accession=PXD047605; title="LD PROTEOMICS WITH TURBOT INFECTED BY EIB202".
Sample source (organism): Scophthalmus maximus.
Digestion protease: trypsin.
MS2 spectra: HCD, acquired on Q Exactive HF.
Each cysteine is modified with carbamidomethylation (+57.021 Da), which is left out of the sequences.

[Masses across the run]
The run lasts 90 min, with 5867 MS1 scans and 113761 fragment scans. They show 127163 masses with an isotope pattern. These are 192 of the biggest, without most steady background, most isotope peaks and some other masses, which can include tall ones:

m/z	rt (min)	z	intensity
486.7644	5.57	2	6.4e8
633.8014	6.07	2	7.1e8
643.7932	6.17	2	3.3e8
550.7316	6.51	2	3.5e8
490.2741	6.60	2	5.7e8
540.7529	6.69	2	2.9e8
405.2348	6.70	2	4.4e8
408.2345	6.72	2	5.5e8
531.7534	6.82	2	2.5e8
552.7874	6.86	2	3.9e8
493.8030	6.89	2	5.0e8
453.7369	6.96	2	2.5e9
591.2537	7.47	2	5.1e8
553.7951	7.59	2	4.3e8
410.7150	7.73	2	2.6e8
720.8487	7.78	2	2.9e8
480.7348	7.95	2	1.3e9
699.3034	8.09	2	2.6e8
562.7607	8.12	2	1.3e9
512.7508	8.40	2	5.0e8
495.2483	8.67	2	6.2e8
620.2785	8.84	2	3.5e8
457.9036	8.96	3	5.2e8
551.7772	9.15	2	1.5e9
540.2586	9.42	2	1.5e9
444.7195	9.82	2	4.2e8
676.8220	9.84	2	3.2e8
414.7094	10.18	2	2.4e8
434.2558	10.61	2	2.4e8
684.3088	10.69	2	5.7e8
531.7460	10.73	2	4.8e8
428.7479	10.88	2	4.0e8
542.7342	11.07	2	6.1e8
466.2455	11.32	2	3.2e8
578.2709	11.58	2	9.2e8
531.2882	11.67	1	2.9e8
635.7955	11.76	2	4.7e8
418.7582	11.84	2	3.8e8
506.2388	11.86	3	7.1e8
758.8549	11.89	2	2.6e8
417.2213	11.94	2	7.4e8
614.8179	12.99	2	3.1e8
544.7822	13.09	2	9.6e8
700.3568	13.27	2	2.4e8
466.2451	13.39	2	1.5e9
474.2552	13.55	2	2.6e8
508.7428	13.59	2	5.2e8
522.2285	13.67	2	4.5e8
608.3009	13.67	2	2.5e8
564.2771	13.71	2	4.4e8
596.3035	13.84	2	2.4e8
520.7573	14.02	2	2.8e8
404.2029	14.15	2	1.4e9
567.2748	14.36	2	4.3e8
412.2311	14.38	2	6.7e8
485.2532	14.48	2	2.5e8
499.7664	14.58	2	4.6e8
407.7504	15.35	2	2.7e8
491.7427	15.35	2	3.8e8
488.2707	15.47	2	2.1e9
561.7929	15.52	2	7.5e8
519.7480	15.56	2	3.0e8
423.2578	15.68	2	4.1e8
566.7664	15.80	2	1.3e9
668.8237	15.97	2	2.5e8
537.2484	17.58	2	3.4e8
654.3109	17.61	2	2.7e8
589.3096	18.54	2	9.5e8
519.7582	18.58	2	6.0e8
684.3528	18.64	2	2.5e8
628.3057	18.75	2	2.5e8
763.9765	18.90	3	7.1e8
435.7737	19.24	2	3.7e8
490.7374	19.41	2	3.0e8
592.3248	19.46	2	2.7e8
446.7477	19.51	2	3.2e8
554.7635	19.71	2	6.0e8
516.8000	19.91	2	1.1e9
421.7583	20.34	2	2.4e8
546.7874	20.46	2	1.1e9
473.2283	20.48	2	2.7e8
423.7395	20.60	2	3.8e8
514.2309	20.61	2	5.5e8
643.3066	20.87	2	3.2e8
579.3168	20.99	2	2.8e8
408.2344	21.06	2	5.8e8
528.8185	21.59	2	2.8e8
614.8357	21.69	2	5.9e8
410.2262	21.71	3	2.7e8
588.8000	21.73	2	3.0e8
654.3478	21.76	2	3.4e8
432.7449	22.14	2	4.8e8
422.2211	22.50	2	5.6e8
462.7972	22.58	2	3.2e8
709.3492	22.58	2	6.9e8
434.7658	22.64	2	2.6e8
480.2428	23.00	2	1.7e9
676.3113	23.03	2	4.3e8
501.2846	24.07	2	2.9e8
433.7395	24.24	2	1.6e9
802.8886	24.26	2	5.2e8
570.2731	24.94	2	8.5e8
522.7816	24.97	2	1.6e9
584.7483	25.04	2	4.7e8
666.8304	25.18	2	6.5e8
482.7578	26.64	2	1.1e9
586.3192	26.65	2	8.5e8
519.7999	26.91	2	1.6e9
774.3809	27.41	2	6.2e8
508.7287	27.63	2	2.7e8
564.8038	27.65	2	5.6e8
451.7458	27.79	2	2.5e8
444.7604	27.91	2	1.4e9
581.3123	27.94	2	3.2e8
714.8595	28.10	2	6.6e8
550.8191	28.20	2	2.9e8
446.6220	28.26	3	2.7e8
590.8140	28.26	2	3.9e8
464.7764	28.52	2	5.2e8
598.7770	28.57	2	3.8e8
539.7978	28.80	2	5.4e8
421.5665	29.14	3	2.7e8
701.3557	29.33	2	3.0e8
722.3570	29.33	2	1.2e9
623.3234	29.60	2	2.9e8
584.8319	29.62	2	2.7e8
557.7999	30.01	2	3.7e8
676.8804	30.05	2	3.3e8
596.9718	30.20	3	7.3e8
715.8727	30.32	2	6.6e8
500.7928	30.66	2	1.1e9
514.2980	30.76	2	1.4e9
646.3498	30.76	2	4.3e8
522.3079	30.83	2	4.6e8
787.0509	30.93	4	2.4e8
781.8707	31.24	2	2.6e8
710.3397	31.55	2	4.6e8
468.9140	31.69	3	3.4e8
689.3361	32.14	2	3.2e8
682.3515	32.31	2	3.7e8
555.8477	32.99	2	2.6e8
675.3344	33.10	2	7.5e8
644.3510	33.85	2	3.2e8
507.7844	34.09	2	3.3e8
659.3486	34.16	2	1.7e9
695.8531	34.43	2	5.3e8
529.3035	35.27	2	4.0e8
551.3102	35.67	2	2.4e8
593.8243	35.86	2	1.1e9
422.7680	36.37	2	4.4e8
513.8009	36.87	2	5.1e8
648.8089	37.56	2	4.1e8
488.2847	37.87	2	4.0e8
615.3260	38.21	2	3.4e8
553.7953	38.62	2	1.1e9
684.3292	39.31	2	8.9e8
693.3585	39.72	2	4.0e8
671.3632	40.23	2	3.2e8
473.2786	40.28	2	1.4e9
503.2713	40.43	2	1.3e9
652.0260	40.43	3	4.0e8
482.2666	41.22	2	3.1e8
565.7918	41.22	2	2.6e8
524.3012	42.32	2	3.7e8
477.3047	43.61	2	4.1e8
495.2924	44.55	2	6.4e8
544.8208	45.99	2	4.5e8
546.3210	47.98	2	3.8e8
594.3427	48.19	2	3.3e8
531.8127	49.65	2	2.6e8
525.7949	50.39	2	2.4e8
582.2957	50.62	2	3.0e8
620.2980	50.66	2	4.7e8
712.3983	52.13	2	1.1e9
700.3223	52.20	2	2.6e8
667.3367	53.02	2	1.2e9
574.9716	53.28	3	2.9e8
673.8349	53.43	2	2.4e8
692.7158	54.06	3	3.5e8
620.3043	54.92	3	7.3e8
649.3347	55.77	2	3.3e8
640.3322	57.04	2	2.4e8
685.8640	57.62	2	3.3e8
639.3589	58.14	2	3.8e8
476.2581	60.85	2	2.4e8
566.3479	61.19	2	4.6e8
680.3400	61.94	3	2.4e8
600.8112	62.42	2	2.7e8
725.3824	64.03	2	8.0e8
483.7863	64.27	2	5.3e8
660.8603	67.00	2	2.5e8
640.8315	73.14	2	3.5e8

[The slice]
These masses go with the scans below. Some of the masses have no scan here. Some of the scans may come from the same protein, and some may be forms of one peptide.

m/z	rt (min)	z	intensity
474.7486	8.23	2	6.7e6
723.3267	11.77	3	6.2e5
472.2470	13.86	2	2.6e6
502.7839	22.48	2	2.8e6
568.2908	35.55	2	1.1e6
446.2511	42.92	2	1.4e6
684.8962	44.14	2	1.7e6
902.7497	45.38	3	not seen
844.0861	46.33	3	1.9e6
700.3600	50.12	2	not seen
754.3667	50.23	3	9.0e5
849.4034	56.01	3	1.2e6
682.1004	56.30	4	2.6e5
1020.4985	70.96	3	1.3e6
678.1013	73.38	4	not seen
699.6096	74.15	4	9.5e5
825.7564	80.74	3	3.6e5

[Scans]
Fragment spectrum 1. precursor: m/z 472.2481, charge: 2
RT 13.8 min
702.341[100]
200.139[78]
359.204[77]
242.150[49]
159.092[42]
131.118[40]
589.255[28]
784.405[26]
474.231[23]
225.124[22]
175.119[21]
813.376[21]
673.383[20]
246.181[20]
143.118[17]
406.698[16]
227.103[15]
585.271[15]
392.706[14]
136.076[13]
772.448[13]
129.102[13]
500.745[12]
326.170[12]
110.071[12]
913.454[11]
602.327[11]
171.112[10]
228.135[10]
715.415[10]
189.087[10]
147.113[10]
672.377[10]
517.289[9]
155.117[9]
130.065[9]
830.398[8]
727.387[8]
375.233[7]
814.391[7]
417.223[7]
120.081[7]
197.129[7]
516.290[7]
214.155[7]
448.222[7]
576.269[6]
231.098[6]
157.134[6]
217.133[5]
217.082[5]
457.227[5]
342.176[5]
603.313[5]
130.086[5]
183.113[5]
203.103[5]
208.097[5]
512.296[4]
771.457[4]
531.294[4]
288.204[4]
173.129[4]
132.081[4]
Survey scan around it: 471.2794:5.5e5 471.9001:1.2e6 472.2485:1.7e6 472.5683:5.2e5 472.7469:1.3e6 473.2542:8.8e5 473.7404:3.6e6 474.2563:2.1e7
Putative IDs: {"LQLDDPSR": 0.99}
From: acetyl-CoA carboxylase (F2P81_008647, A0A6A4SW95)
Peak assignments: 175.12 is y1 | 214.16 is a2 | 225.12 is b2-NH3 | 242.15 is b2 | 342.18 is y3-NH3 | 359.20 is y3 | 406.70 is y7-H2O++ | 474.23 is y4 | 589.26 is y5 | 702.34 is y6 | 813.38 is y7-NH3 | 830.40 is y7

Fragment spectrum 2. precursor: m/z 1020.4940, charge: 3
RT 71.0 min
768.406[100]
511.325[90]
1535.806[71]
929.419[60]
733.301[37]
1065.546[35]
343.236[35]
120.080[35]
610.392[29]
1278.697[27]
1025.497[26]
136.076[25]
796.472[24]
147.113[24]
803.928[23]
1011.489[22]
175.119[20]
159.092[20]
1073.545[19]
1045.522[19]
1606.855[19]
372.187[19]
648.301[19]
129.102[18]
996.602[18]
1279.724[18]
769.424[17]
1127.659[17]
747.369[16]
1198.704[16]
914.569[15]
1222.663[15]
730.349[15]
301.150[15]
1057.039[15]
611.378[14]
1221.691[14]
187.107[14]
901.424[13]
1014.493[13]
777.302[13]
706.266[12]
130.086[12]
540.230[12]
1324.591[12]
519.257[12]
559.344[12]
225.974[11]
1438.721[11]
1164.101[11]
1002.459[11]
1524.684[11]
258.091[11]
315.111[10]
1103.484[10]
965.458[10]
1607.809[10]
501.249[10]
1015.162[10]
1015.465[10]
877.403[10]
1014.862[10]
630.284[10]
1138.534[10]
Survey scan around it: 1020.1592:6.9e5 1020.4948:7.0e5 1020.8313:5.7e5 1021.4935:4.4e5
Putative IDs: {"M(+15.99)ADHYVPVPGGTNNN(+0.98)NYANVELILDIAK": 0.20, "M(+15.99)ADHYVPVPGGTNNNNYANVELILDIAK via the M+1 peak": 0.15, "M(+15.99)ADHYVPVPGGTNN(+0.98)NNYANVELILDIAK": 0.15, "M(+15.99)ADHYVPVPGGTNNNN(+0.98)YANVELILDIAK": 0.15}
From: acetyl-CoA carboxylase (F2P81_008647, A0A6A4SW95), if the peptide is right
Peak assignments under the best match: 129.10 is y1-H2O | 130.09 is y1-NH3 | 136.08 is immonium Y | 147.11 is y1 | 559.34 is y5 | 733.30 is b6 | 901.42 is a8 | 914.57 is y8 | 929.42 is b8 | 996.60 is y9-NH3 | 1014.49 is p-H2O+++ | 1057.04 is y20-H2O++ | 1127.66 is y10 | 1164.10 is y22++ | 1198.70 is y11

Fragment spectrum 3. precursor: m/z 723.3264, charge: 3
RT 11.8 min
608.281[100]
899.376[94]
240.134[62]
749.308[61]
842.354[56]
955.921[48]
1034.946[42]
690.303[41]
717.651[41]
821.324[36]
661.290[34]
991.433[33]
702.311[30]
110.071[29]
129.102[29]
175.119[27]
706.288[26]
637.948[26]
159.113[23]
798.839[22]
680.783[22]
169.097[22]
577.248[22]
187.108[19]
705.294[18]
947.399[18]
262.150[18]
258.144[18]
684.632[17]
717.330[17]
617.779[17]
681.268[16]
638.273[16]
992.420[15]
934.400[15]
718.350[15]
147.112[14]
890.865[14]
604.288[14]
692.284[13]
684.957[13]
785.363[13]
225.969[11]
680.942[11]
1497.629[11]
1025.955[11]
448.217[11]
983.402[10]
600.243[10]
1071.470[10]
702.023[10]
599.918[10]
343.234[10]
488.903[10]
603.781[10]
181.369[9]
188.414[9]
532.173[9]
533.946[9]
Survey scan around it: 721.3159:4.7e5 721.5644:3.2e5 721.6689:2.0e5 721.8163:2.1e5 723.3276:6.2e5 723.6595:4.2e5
Putative IDs: {"VSALNSVHCEHIEDEGESR": 0.99}
From: acetyl-CoA carboxylase (F2P81_008647, A0A6A4SW95)
Peak assignments: 110.07 is immonium H | 159.11 is a2 | 169.10 is b2-H2O | 175.12 is y1 | 187.11 is b2 | 240.13 is b3-H2O | 258.14 is b3 | 262.15 is y2 | 448.22 is y4 | 577.25 is y5 | 617.78 is b11++ | 661.29 is y17+++ | 680.78 is y11++ | 690.30 is y18+++ | 692.28 is y6 | 717.33 is p-H2O+++ | 717.65 is p-NH3+++ | 749.31 is y12++ | 798.84 is y13++ | 821.32 is y7 | 842.35 is y14++ | 890.87 is y15-NH3++ | 899.38 is y15++ | 934.40 is y8 | 947.40 is y16-NH3++ | 955.92 is y16++ | 991.43 is y17++ | 1025.96 is y18-H2O++ | 1034.95 is y18++ | 1071.47 is y9

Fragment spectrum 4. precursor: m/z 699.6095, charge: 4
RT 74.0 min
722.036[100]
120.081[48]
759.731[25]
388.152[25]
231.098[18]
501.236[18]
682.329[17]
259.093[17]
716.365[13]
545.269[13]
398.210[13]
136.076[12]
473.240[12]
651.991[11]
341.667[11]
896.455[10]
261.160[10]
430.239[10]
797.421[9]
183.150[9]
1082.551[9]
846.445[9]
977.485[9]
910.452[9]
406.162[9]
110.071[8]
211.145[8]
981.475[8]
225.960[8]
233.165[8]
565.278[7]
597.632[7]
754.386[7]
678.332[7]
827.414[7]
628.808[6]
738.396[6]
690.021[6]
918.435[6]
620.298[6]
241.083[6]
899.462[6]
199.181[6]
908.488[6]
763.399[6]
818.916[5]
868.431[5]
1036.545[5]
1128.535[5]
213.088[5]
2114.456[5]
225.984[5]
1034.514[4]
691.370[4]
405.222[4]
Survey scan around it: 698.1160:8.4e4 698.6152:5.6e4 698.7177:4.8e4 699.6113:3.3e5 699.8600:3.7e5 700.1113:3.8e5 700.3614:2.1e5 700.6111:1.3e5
Putative IDs: {"EEFLLPIYHQVAVQFADLHDTPGR": 0.99}
From: acetyl-CoA carboxylase (F2P81_008647, A0A6A4SW95)
Peak assignments: 110.07 is immonium H | 120.08 is immonium F | 136.08 is immonium Y | 183.15 is internal LP-CO | 211.15 is internal LP | 231.10 is a2 | 233.17 is internal FL-CO | 241.08 is b2-H2O | 259.09 is b2 | 261.16 is internal FL | 341.67 is y6++ | 388.15 is b3-H2O | 398.21 is y7++ | 406.16 is b3 | 430.24 is y4 | 501.24 is b4-H2O | 545.27 is y5 | 597.63 is y16+++ | 620.30 is y11-NH3++ | 628.81 is y11++ | 651.99 is y17+++ | 678.33 is y12++ | 682.33 is y6 | 722.04 is y19+++ | 738.40 is internal PIYHQV | 754.39 is y14-H2O++ | 759.73 is y20+++ | 763.40 is y14++ | 797.42 is y21+++ | 818.92 is y15-NH3++ | 827.41 is y15++ | 846.45 is y22+++ | 899.46 is b15-NH3++ | 910.45 is y8 | 977.49 is y17++ | 981.48 is y9 | 1082.55 is y19++ | 1128.54 is y10

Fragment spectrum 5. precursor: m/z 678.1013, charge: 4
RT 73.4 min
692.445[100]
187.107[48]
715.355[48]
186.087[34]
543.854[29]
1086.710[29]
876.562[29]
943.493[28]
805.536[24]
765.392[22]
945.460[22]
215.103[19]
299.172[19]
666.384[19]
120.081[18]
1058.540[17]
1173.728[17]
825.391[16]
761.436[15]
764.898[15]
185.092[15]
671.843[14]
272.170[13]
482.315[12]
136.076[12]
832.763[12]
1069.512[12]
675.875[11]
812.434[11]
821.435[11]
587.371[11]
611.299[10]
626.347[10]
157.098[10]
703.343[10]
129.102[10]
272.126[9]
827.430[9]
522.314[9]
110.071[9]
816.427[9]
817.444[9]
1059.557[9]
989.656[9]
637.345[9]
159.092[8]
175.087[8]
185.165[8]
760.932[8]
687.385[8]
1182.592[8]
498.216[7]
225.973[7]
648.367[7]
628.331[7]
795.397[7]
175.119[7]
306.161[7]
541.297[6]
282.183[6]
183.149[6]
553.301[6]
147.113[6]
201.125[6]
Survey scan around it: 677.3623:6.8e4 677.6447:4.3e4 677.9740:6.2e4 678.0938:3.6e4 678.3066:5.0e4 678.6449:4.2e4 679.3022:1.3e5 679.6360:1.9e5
Putative IDs: {"MQAERPDTM(+15.99)LGIVSGALHVADVNLR": 0.55, "M(+15.99)QAERPDTMLGIVSGALHVADVNLR": 0.35}
From: acetyl-CoA carboxylase (F2P81_008647, A0A6A4SW95)
Peak assignments under the best match: 110.07 is immonium H | 175.12 is y1 | 626.35 is y12++ | 675.88 is y13++ | 687.39 is y6 | 760.93 is y15++ | 817.44 is y23+++

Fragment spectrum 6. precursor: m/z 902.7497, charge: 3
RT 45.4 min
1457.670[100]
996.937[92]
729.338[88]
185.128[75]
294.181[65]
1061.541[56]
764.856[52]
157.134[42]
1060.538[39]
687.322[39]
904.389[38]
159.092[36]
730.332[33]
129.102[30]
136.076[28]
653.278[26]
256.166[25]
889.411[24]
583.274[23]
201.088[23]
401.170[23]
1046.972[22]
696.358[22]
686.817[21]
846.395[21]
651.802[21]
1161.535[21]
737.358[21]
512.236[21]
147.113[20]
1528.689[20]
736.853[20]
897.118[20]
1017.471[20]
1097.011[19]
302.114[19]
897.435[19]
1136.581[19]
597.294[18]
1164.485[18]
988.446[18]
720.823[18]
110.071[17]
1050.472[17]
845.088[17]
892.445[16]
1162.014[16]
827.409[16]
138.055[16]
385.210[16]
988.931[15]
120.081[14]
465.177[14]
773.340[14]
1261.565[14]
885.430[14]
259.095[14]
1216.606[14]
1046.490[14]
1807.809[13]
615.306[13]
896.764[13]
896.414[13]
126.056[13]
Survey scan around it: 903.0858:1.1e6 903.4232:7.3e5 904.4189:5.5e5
Putative IDs: no reliable match

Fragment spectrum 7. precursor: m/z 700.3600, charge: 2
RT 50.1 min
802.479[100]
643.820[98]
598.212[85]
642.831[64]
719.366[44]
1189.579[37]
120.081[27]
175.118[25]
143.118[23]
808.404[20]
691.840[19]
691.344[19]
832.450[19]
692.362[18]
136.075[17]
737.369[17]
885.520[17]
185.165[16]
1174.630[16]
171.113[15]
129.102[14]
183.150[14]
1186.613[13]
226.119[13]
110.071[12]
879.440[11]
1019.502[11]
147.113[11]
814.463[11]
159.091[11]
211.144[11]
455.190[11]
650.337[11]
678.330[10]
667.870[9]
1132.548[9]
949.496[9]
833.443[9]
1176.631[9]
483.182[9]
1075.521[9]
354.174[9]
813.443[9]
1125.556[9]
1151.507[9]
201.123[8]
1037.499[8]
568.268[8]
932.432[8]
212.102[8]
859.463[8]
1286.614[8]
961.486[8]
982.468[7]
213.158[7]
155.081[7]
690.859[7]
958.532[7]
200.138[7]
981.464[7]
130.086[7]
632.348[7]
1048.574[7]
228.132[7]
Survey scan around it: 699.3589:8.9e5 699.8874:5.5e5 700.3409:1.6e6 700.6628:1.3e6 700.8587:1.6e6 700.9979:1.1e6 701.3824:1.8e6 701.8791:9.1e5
Putative IDs: {"LPGGNEIGMVAWR": 0.99}
From: acetyl-CoA carboxylase (F2P81_008647, A0A6A4SW95)
Peak assignments: 159.09 is immonium W | 175.12 is y1 | 183.15 is a2 | 211.14 is b2 | 212.10 is internal PGG | 455.19 is internal PGGNE | 568.27 is b6 | 643.82 is y12++ | 691.34 is p-H2O++ | 691.84 is p-NH3++ | 719.37 is y6 | 832.45 is y7 | 961.49 is y8 | 1075.52 is y9 | 1132.55 is y10 | 1189.58 is y11 | 1286.61 is y12

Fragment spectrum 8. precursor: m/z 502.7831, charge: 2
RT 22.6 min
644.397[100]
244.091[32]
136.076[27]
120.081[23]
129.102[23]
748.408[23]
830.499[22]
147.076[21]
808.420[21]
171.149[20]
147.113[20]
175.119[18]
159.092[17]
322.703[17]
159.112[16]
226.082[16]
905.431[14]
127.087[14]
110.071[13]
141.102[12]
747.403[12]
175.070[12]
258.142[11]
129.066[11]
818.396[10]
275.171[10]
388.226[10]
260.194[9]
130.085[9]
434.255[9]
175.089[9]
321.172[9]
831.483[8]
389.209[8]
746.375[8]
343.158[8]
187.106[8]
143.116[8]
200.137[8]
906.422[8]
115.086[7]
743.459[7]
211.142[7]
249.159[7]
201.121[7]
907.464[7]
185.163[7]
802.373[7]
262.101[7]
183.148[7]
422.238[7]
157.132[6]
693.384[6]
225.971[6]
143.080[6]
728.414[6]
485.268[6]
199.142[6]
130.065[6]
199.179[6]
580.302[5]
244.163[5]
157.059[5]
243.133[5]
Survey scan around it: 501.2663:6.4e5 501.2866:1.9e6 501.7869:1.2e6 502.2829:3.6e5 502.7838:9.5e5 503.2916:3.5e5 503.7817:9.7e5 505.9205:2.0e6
Putative IDs: {"SSSVPILSSK": 0.99}
From: acetyl-CoA carboxylase (F2P81_008647, A0A6A4SW95)
Peak assignments: 129.10 is y1-H2O | 130.09 is y1-NH3 | 147.08 is a2 | 147.11 is y1 | 157.06 is b2-H2O | 175.07 is b2 | 244.09 is b3-H2O | 262.10 is b3 | 321.17 is y3 | 322.70 is y6++ | 343.16 is b4-H2O | 434.26 is y4 | 644.40 is y6 | 743.46 is y7 | 830.50 is y8

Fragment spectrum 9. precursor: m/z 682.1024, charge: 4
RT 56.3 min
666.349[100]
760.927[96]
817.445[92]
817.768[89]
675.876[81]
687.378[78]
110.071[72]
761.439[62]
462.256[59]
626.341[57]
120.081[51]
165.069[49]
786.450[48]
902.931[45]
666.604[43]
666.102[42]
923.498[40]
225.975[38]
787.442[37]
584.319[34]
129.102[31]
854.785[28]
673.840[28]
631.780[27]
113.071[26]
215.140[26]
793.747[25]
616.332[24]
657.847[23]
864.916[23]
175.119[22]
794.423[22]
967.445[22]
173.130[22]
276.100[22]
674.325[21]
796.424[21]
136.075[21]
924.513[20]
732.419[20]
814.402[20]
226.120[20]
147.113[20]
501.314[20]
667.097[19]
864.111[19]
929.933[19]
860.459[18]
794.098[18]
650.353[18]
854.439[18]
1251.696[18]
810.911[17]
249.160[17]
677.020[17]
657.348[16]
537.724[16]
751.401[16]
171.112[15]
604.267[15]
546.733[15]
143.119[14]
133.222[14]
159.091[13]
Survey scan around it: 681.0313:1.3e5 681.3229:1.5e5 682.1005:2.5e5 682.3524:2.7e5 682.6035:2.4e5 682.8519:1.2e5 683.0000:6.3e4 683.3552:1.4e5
Putative IDs: {"M(+15.99)QAERPDTM(+15.99)LGIVSGALHVADVNLR": 0.99}
From: acetyl-CoA carboxylase (F2P81_008647, A0A6A4SW95)
Peak assignments: 110.07 is immonium H | 143.12 is internal LG-CO | 171.11 is internal LG | 175.12 is y1 | 276.10 is b2 | 462.26 is y8++ | 501.31 is y4 | 537.72 is b9-H2O++ | 546.73 is b9++ | 616.33 is y5 | 626.34 is y12++ | 631.78 is b11++ | 666.10 is p-CH4SO++++ | 666.35 is y19+++ | 675.88 is y13++ | 687.38 is y6 | 732.42 is y14++ | 760.93 is y15++ | 786.45 is y7 | 793.75 is y22+++ | 817.45 is y23+++ | 923.50 is y8 | 1251.70 is y12

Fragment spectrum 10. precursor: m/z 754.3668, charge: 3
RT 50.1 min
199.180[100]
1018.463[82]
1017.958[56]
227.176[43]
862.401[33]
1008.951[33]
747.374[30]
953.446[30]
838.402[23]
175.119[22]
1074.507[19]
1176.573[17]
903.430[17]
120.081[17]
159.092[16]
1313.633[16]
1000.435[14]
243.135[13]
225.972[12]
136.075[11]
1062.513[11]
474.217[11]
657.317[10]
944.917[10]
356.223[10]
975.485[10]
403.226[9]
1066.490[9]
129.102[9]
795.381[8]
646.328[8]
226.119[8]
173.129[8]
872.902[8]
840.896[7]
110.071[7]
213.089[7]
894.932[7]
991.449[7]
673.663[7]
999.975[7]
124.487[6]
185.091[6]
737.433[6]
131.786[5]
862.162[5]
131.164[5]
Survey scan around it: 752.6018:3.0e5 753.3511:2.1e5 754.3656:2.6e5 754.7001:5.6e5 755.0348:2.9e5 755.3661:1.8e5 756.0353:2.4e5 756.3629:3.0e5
Putative IDs: {"LLETESFQHNSIDTGWLDR": 0.99}
From: acetyl-CoA carboxylase (F2P81_008647, A0A6A4SW95)
Peak assignments: 110.07 is immonium H | 120.08 is immonium F | 159.09 is immonium W | 175.12 is y1 | 199.18 is a2 | 227.18 is b2 | 243.14 is internal LE | 356.22 is b3 | 403.23 is y3 | 646.33 is y5 | 657.32 is y11++ | 747.37 is y6 | 838.40 is y14++ | 862.40 is y7 | 944.92 is y16-NH3++ | 953.45 is y16++ | 975.49 is y8 | 1008.95 is y17-H2O++ | 1017.96 is y17++ | 1018.46 is y17++ isotope | 1062.51 is y9 | 1074.51 is y18++ | 1176.57 is y10 | 1313.63 is y11

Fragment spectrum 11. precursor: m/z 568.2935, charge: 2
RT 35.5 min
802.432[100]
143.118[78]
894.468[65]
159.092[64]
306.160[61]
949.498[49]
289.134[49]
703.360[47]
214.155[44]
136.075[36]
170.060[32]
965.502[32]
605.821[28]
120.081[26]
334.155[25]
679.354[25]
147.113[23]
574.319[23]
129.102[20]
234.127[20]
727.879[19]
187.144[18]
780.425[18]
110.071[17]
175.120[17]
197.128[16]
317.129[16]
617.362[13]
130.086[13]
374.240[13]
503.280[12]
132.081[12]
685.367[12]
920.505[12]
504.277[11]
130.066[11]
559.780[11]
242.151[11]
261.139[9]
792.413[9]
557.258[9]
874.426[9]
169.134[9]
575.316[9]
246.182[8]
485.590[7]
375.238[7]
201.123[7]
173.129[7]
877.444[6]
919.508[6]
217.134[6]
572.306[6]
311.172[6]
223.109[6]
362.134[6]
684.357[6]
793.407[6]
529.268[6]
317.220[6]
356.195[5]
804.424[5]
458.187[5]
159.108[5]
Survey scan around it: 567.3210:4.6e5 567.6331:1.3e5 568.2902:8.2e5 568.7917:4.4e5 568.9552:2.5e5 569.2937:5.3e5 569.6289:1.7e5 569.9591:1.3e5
Putative IDs: {"WFVEAEGAVK": 0.99}
From: acetyl-CoA carboxylase (F2P81_008647, A0A6A4SW95)
Peak assignments: 120.08 is immonium F | 129.10 is y1-H2O | 130.09 is y1-NH3 | 147.11 is y1 | 159.09 is immonium W | 246.18 is y2 | 306.16 is a2 | 317.22 is y3 | 334.16 is b2 | 374.24 is y4 | 503.28 is y5 | 559.78 is p-NH3++ | 574.32 is y6 | 703.36 is y7 | 802.43 is y8 | 949.50 is y9

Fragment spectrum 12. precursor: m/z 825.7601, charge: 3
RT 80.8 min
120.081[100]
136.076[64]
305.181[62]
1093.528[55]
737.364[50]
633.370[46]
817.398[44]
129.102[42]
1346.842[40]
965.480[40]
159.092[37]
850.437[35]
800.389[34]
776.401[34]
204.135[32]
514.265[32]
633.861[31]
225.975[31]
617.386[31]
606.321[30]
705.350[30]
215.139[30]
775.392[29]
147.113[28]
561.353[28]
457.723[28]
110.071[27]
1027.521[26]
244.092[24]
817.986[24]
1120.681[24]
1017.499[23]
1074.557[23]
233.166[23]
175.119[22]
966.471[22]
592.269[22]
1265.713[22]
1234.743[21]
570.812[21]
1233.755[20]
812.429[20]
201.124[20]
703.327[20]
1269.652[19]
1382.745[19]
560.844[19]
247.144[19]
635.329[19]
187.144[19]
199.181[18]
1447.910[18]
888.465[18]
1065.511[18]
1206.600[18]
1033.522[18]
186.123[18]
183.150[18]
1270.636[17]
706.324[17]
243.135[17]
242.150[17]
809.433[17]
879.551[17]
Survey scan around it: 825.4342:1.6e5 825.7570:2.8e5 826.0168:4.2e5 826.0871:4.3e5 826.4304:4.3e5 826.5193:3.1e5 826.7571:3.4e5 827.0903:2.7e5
Putative IDs: {"TM(+15.99)RDPSLPLLELQDIMTSVSGR": 0.99}
From: acetyl-CoA carboxylase (F2P81_008647, A0A6A4SW95)
Peak assignments: 175.12 is y1 | 457.72 is b8++ | 514.27 is b9++ | 570.81 is b10++ | 606.32 is y6 | 635.33 is b11++ | 737.36 is y7 | 817.40 is b7 | 850.44 is y8 | 965.48 is y9 | 1027.52 is b9 | 1093.53 is y10 | 1206.60 is y11 | 1269.65 is b11 | 1382.75 is b12

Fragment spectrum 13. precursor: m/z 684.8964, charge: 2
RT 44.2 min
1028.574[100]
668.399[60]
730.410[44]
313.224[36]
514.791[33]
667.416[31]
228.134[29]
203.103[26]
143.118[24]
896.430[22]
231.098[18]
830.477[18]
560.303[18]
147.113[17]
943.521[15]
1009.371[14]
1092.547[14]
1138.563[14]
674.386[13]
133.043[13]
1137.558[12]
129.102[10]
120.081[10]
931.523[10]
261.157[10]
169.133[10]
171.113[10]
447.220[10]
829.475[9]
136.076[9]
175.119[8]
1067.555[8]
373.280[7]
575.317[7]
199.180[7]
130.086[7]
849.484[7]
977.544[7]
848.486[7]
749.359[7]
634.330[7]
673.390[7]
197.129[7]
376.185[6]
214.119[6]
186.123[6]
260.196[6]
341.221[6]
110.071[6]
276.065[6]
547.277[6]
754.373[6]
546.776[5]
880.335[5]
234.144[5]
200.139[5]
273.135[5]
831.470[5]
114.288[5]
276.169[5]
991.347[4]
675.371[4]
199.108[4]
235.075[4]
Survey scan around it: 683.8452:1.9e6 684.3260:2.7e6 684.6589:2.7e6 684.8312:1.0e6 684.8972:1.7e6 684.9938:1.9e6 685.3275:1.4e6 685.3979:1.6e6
Putative IDs: {"LGGIPTGVVAVETR": 0.99}
From: acetyl-CoA carboxylase (F2P81_008647, A0A6A4SW95)
Peak assignments: 143.12 is a2 | 171.11 is b2 | 175.12 is y1 | 200.14 is a3 | 228.13 is b3 | 276.17 is y2 | 313.22 is a4 | 341.22 is b4 | 514.79 is y10++ | 575.32 is y5 | 674.39 is y6 | 830.48 is y8 | 931.52 is y9 | 1028.57 is y10
Likely co-fragmented peptide: SM(+15.99)GLSDSGEEVNVGILADGGK/3 at m/z 684.32, with 147.11 is y1 | 235.08 is b2 | 261.16 is y3 | 376.19 is y4 | 447.22 is y5 | 560.30 is y6 | 673.39 is y7 | 730.41 is y8 | 829.48 is y9 | 880.34 is b9 | 943.52 is y10

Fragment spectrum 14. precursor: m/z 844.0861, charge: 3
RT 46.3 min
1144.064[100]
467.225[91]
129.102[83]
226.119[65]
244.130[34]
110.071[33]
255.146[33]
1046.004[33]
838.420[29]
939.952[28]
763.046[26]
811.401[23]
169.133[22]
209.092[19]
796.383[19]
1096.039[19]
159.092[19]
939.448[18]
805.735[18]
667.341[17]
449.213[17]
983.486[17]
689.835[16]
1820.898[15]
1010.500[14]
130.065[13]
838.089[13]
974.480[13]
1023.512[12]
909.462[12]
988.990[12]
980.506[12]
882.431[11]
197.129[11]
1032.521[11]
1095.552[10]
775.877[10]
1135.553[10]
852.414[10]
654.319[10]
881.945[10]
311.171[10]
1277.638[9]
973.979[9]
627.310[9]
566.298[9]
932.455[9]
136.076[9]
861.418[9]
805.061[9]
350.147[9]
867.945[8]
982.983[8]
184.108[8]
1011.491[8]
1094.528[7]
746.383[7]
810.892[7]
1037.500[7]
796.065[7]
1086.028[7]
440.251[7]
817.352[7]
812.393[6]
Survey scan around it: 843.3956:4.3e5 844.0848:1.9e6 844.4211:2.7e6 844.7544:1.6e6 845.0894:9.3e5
Putative IDs: {"DKPVNVDVDRDPAEALETVPDHV": 0.75}
Peak assignments: 110.07 is immonium H | 169.13 is internal PV-CO | 197.13 is internal PV | 226.12 is b2-H2O | 244.13 is b2 | 255.15 is y2 | 311.17 is internal PVN | 350.15 is internal PDH | 440.25 is b4 | 449.21 is y4-H2O | 467.23 is y4 | 566.30 is y5 | 627.31 is b11++ | 667.34 is y6 | 763.05 is y21+++ | 775.88 is b14++ | 796.38 is y7 | 811.40 is b15++ | 838.09 is p-H2O+++ | 838.42 is p-H2O+++ isotope | 867.95 is b16++ | 909.46 is y8 | 932.46 is b17++ | 939.45 is y17++ | 939.95 is y17++ isotope | 973.98 is b18-H2O++ | 974.48 is b18-H2O++ isotope | 980.51 is y9 | 982.98 is b18++ | 983.49 is b18++ isotope | 988.99 is y18++ | 1023.51 is b19-H2O++ | 1032.52 is b19++ | 1037.50 is y19-NH3++ | 1046.00 is y19++ | 1135.55 is y21-NH3++ | 1144.06 is y21++ | 1277.64 is y12

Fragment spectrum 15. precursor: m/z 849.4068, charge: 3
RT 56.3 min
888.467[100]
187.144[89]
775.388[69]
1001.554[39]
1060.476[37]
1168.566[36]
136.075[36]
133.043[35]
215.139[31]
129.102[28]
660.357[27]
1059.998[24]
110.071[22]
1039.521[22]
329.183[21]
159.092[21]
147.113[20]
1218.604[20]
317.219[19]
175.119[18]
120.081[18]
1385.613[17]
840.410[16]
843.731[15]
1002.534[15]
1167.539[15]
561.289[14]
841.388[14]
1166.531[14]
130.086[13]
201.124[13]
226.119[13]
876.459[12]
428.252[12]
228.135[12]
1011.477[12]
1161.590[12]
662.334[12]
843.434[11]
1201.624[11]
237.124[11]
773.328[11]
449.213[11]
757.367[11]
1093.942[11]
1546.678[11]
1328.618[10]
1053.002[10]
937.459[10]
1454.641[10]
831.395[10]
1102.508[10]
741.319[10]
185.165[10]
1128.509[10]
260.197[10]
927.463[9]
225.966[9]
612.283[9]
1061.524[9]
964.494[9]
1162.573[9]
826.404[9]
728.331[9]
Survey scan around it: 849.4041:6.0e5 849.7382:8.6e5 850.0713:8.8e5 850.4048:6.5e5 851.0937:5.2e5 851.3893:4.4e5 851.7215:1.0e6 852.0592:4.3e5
Putative IDs: {"TINVPHDVYECGCILDVEDGLK": 0.90}
From: acetyl-CoA carboxylase (F2P81_008647, A0A6A4SW95)
Peak assignments: 110.07 is immonium H | 129.10 is y1-H2O | 130.09 is y1-NH3 | 133.04 is immonium C(cam) | 136.08 is immonium Y | 147.11 is y1 | 187.14 is a2 | 215.14 is b2 | 228.14 is internal IN | 260.20 is y2 | 317.22 is y3 | 329.18 is b3 | 428.25 is b4 | 449.21 is internal VPHD | 561.29 is y5 | 612.28 is internal PHDVY | 660.36 is y6 | 741.32 is internal PHDVYE | 757.37 is y7-H2O | 773.33 is b13++ | 775.39 is y7 | 843.73 is p-NH3+++ | 876.46 is b8 | 888.47 is y8 | 1001.55 is y9 | 1039.52 is b9 | 1161.59 is y10 | 1166.53 is y20++ | 1168.57 is b10 | 1218.60 is y11 | 1385.61 is b12

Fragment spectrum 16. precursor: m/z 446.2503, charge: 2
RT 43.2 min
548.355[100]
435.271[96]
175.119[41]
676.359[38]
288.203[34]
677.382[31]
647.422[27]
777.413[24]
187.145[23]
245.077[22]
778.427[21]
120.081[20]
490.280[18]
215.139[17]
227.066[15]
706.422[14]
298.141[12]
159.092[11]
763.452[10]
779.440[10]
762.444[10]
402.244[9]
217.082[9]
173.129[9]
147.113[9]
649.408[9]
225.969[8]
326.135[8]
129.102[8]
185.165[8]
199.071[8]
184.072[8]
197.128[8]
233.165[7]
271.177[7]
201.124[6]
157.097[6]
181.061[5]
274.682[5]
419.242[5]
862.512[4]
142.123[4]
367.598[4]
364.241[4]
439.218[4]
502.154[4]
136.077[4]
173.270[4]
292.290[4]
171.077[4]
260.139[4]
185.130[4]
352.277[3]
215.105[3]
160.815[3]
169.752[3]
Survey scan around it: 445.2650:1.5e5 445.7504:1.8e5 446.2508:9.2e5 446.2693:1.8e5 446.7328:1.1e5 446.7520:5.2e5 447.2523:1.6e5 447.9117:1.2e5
Putative IDs: {"EDVLFLR": 0.99}
From: acetyl-CoA carboxylase (F2P81_008647, A0A6A4SW95)
Peak assignments: 120.08 is immonium F | 175.12 is y1 | 217.08 is a2 | 227.07 is b2-H2O | 245.08 is b2 | 271.18 is y2-NH3 | 274.68 is y4++ | 288.20 is y2 | 326.14 is b3-H2O | 435.27 is y3 | 439.22 is b4-H2O | 548.36 is y4 | 647.42 is y5 | 762.44 is y6

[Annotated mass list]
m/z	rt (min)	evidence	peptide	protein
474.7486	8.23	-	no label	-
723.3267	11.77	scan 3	VSALNSVHCEHIEDEGESR	acetyl-CoA carboxylase (A0A6A4SW95)
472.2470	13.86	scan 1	LQLDDPSR	acetyl-CoA carboxylase (A0A6A4SW95)
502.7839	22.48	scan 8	SSSVPILSSK	acetyl-CoA carboxylase (A0A6A4SW95)
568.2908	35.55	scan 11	WFVEAEGAVK	acetyl-CoA carboxylase (A0A6A4SW95)
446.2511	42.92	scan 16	EDVLFLR	acetyl-CoA carboxylase (A0A6A4SW95)
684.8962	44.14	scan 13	LGGIPTGVVAVETR	acetyl-CoA carboxylase (A0A6A4SW95)
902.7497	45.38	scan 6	no label	-
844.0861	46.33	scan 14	DKPVNVDVDRDPAEALETVPDHV (uncertain)	-
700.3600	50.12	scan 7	LPGGNEIGMVAWR	acetyl-CoA carboxylase (A0A6A4SW95)
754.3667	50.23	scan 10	LLETESFQHNSIDTGWLDR	acetyl-CoA carboxylase (A0A6A4SW95)
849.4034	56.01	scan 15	TINVPHDVYECGCILDVEDGLK	acetyl-CoA carboxylase (A0A6A4SW95)
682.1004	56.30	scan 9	M(+15.99)QAERPDTM(+15.99)LGIVSGALHVADVNLR	acetyl-CoA carboxylase (A0A6A4SW95)
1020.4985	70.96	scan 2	M(+15.99)ADHYVPVPGGTNNN(+0.98)NYANVELILDIAK (only a guess)	acetyl-CoA carboxylase (A0A6A4SW95), if the peptide is right
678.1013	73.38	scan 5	MQAERPDTM(+15.99)LGIVSGALHVADVNLR (site uncertain)	acetyl-CoA carboxylase (A0A6A4SW95)
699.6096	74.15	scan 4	EEFLLPIYHQVAVQFADLHDTPGR	acetyl-CoA carboxylase (A0A6A4SW95)
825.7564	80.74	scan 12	TM(+15.99)RDPSLPLLELQDIMTSVSGR	acetyl-CoA carboxylase (A0A6A4SW95)

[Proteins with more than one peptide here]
- Scans 1, 3, 4, 5, 7, 8, 9, 10, 11, 12, 13, 15 and 16: 12 peptides of acetyl-CoA carboxylase (F2P81_008647, A0A6A4SW95). These scans cover residues 280-301, 599-617, 623-647, 820-827, 890-911, 1655-1667, 1699-1705, 1765-1783, 1911-1920, 1982-1995, 2176-2199 and 2255-2264 of its 2424 residues. Scan 2 may belong here too.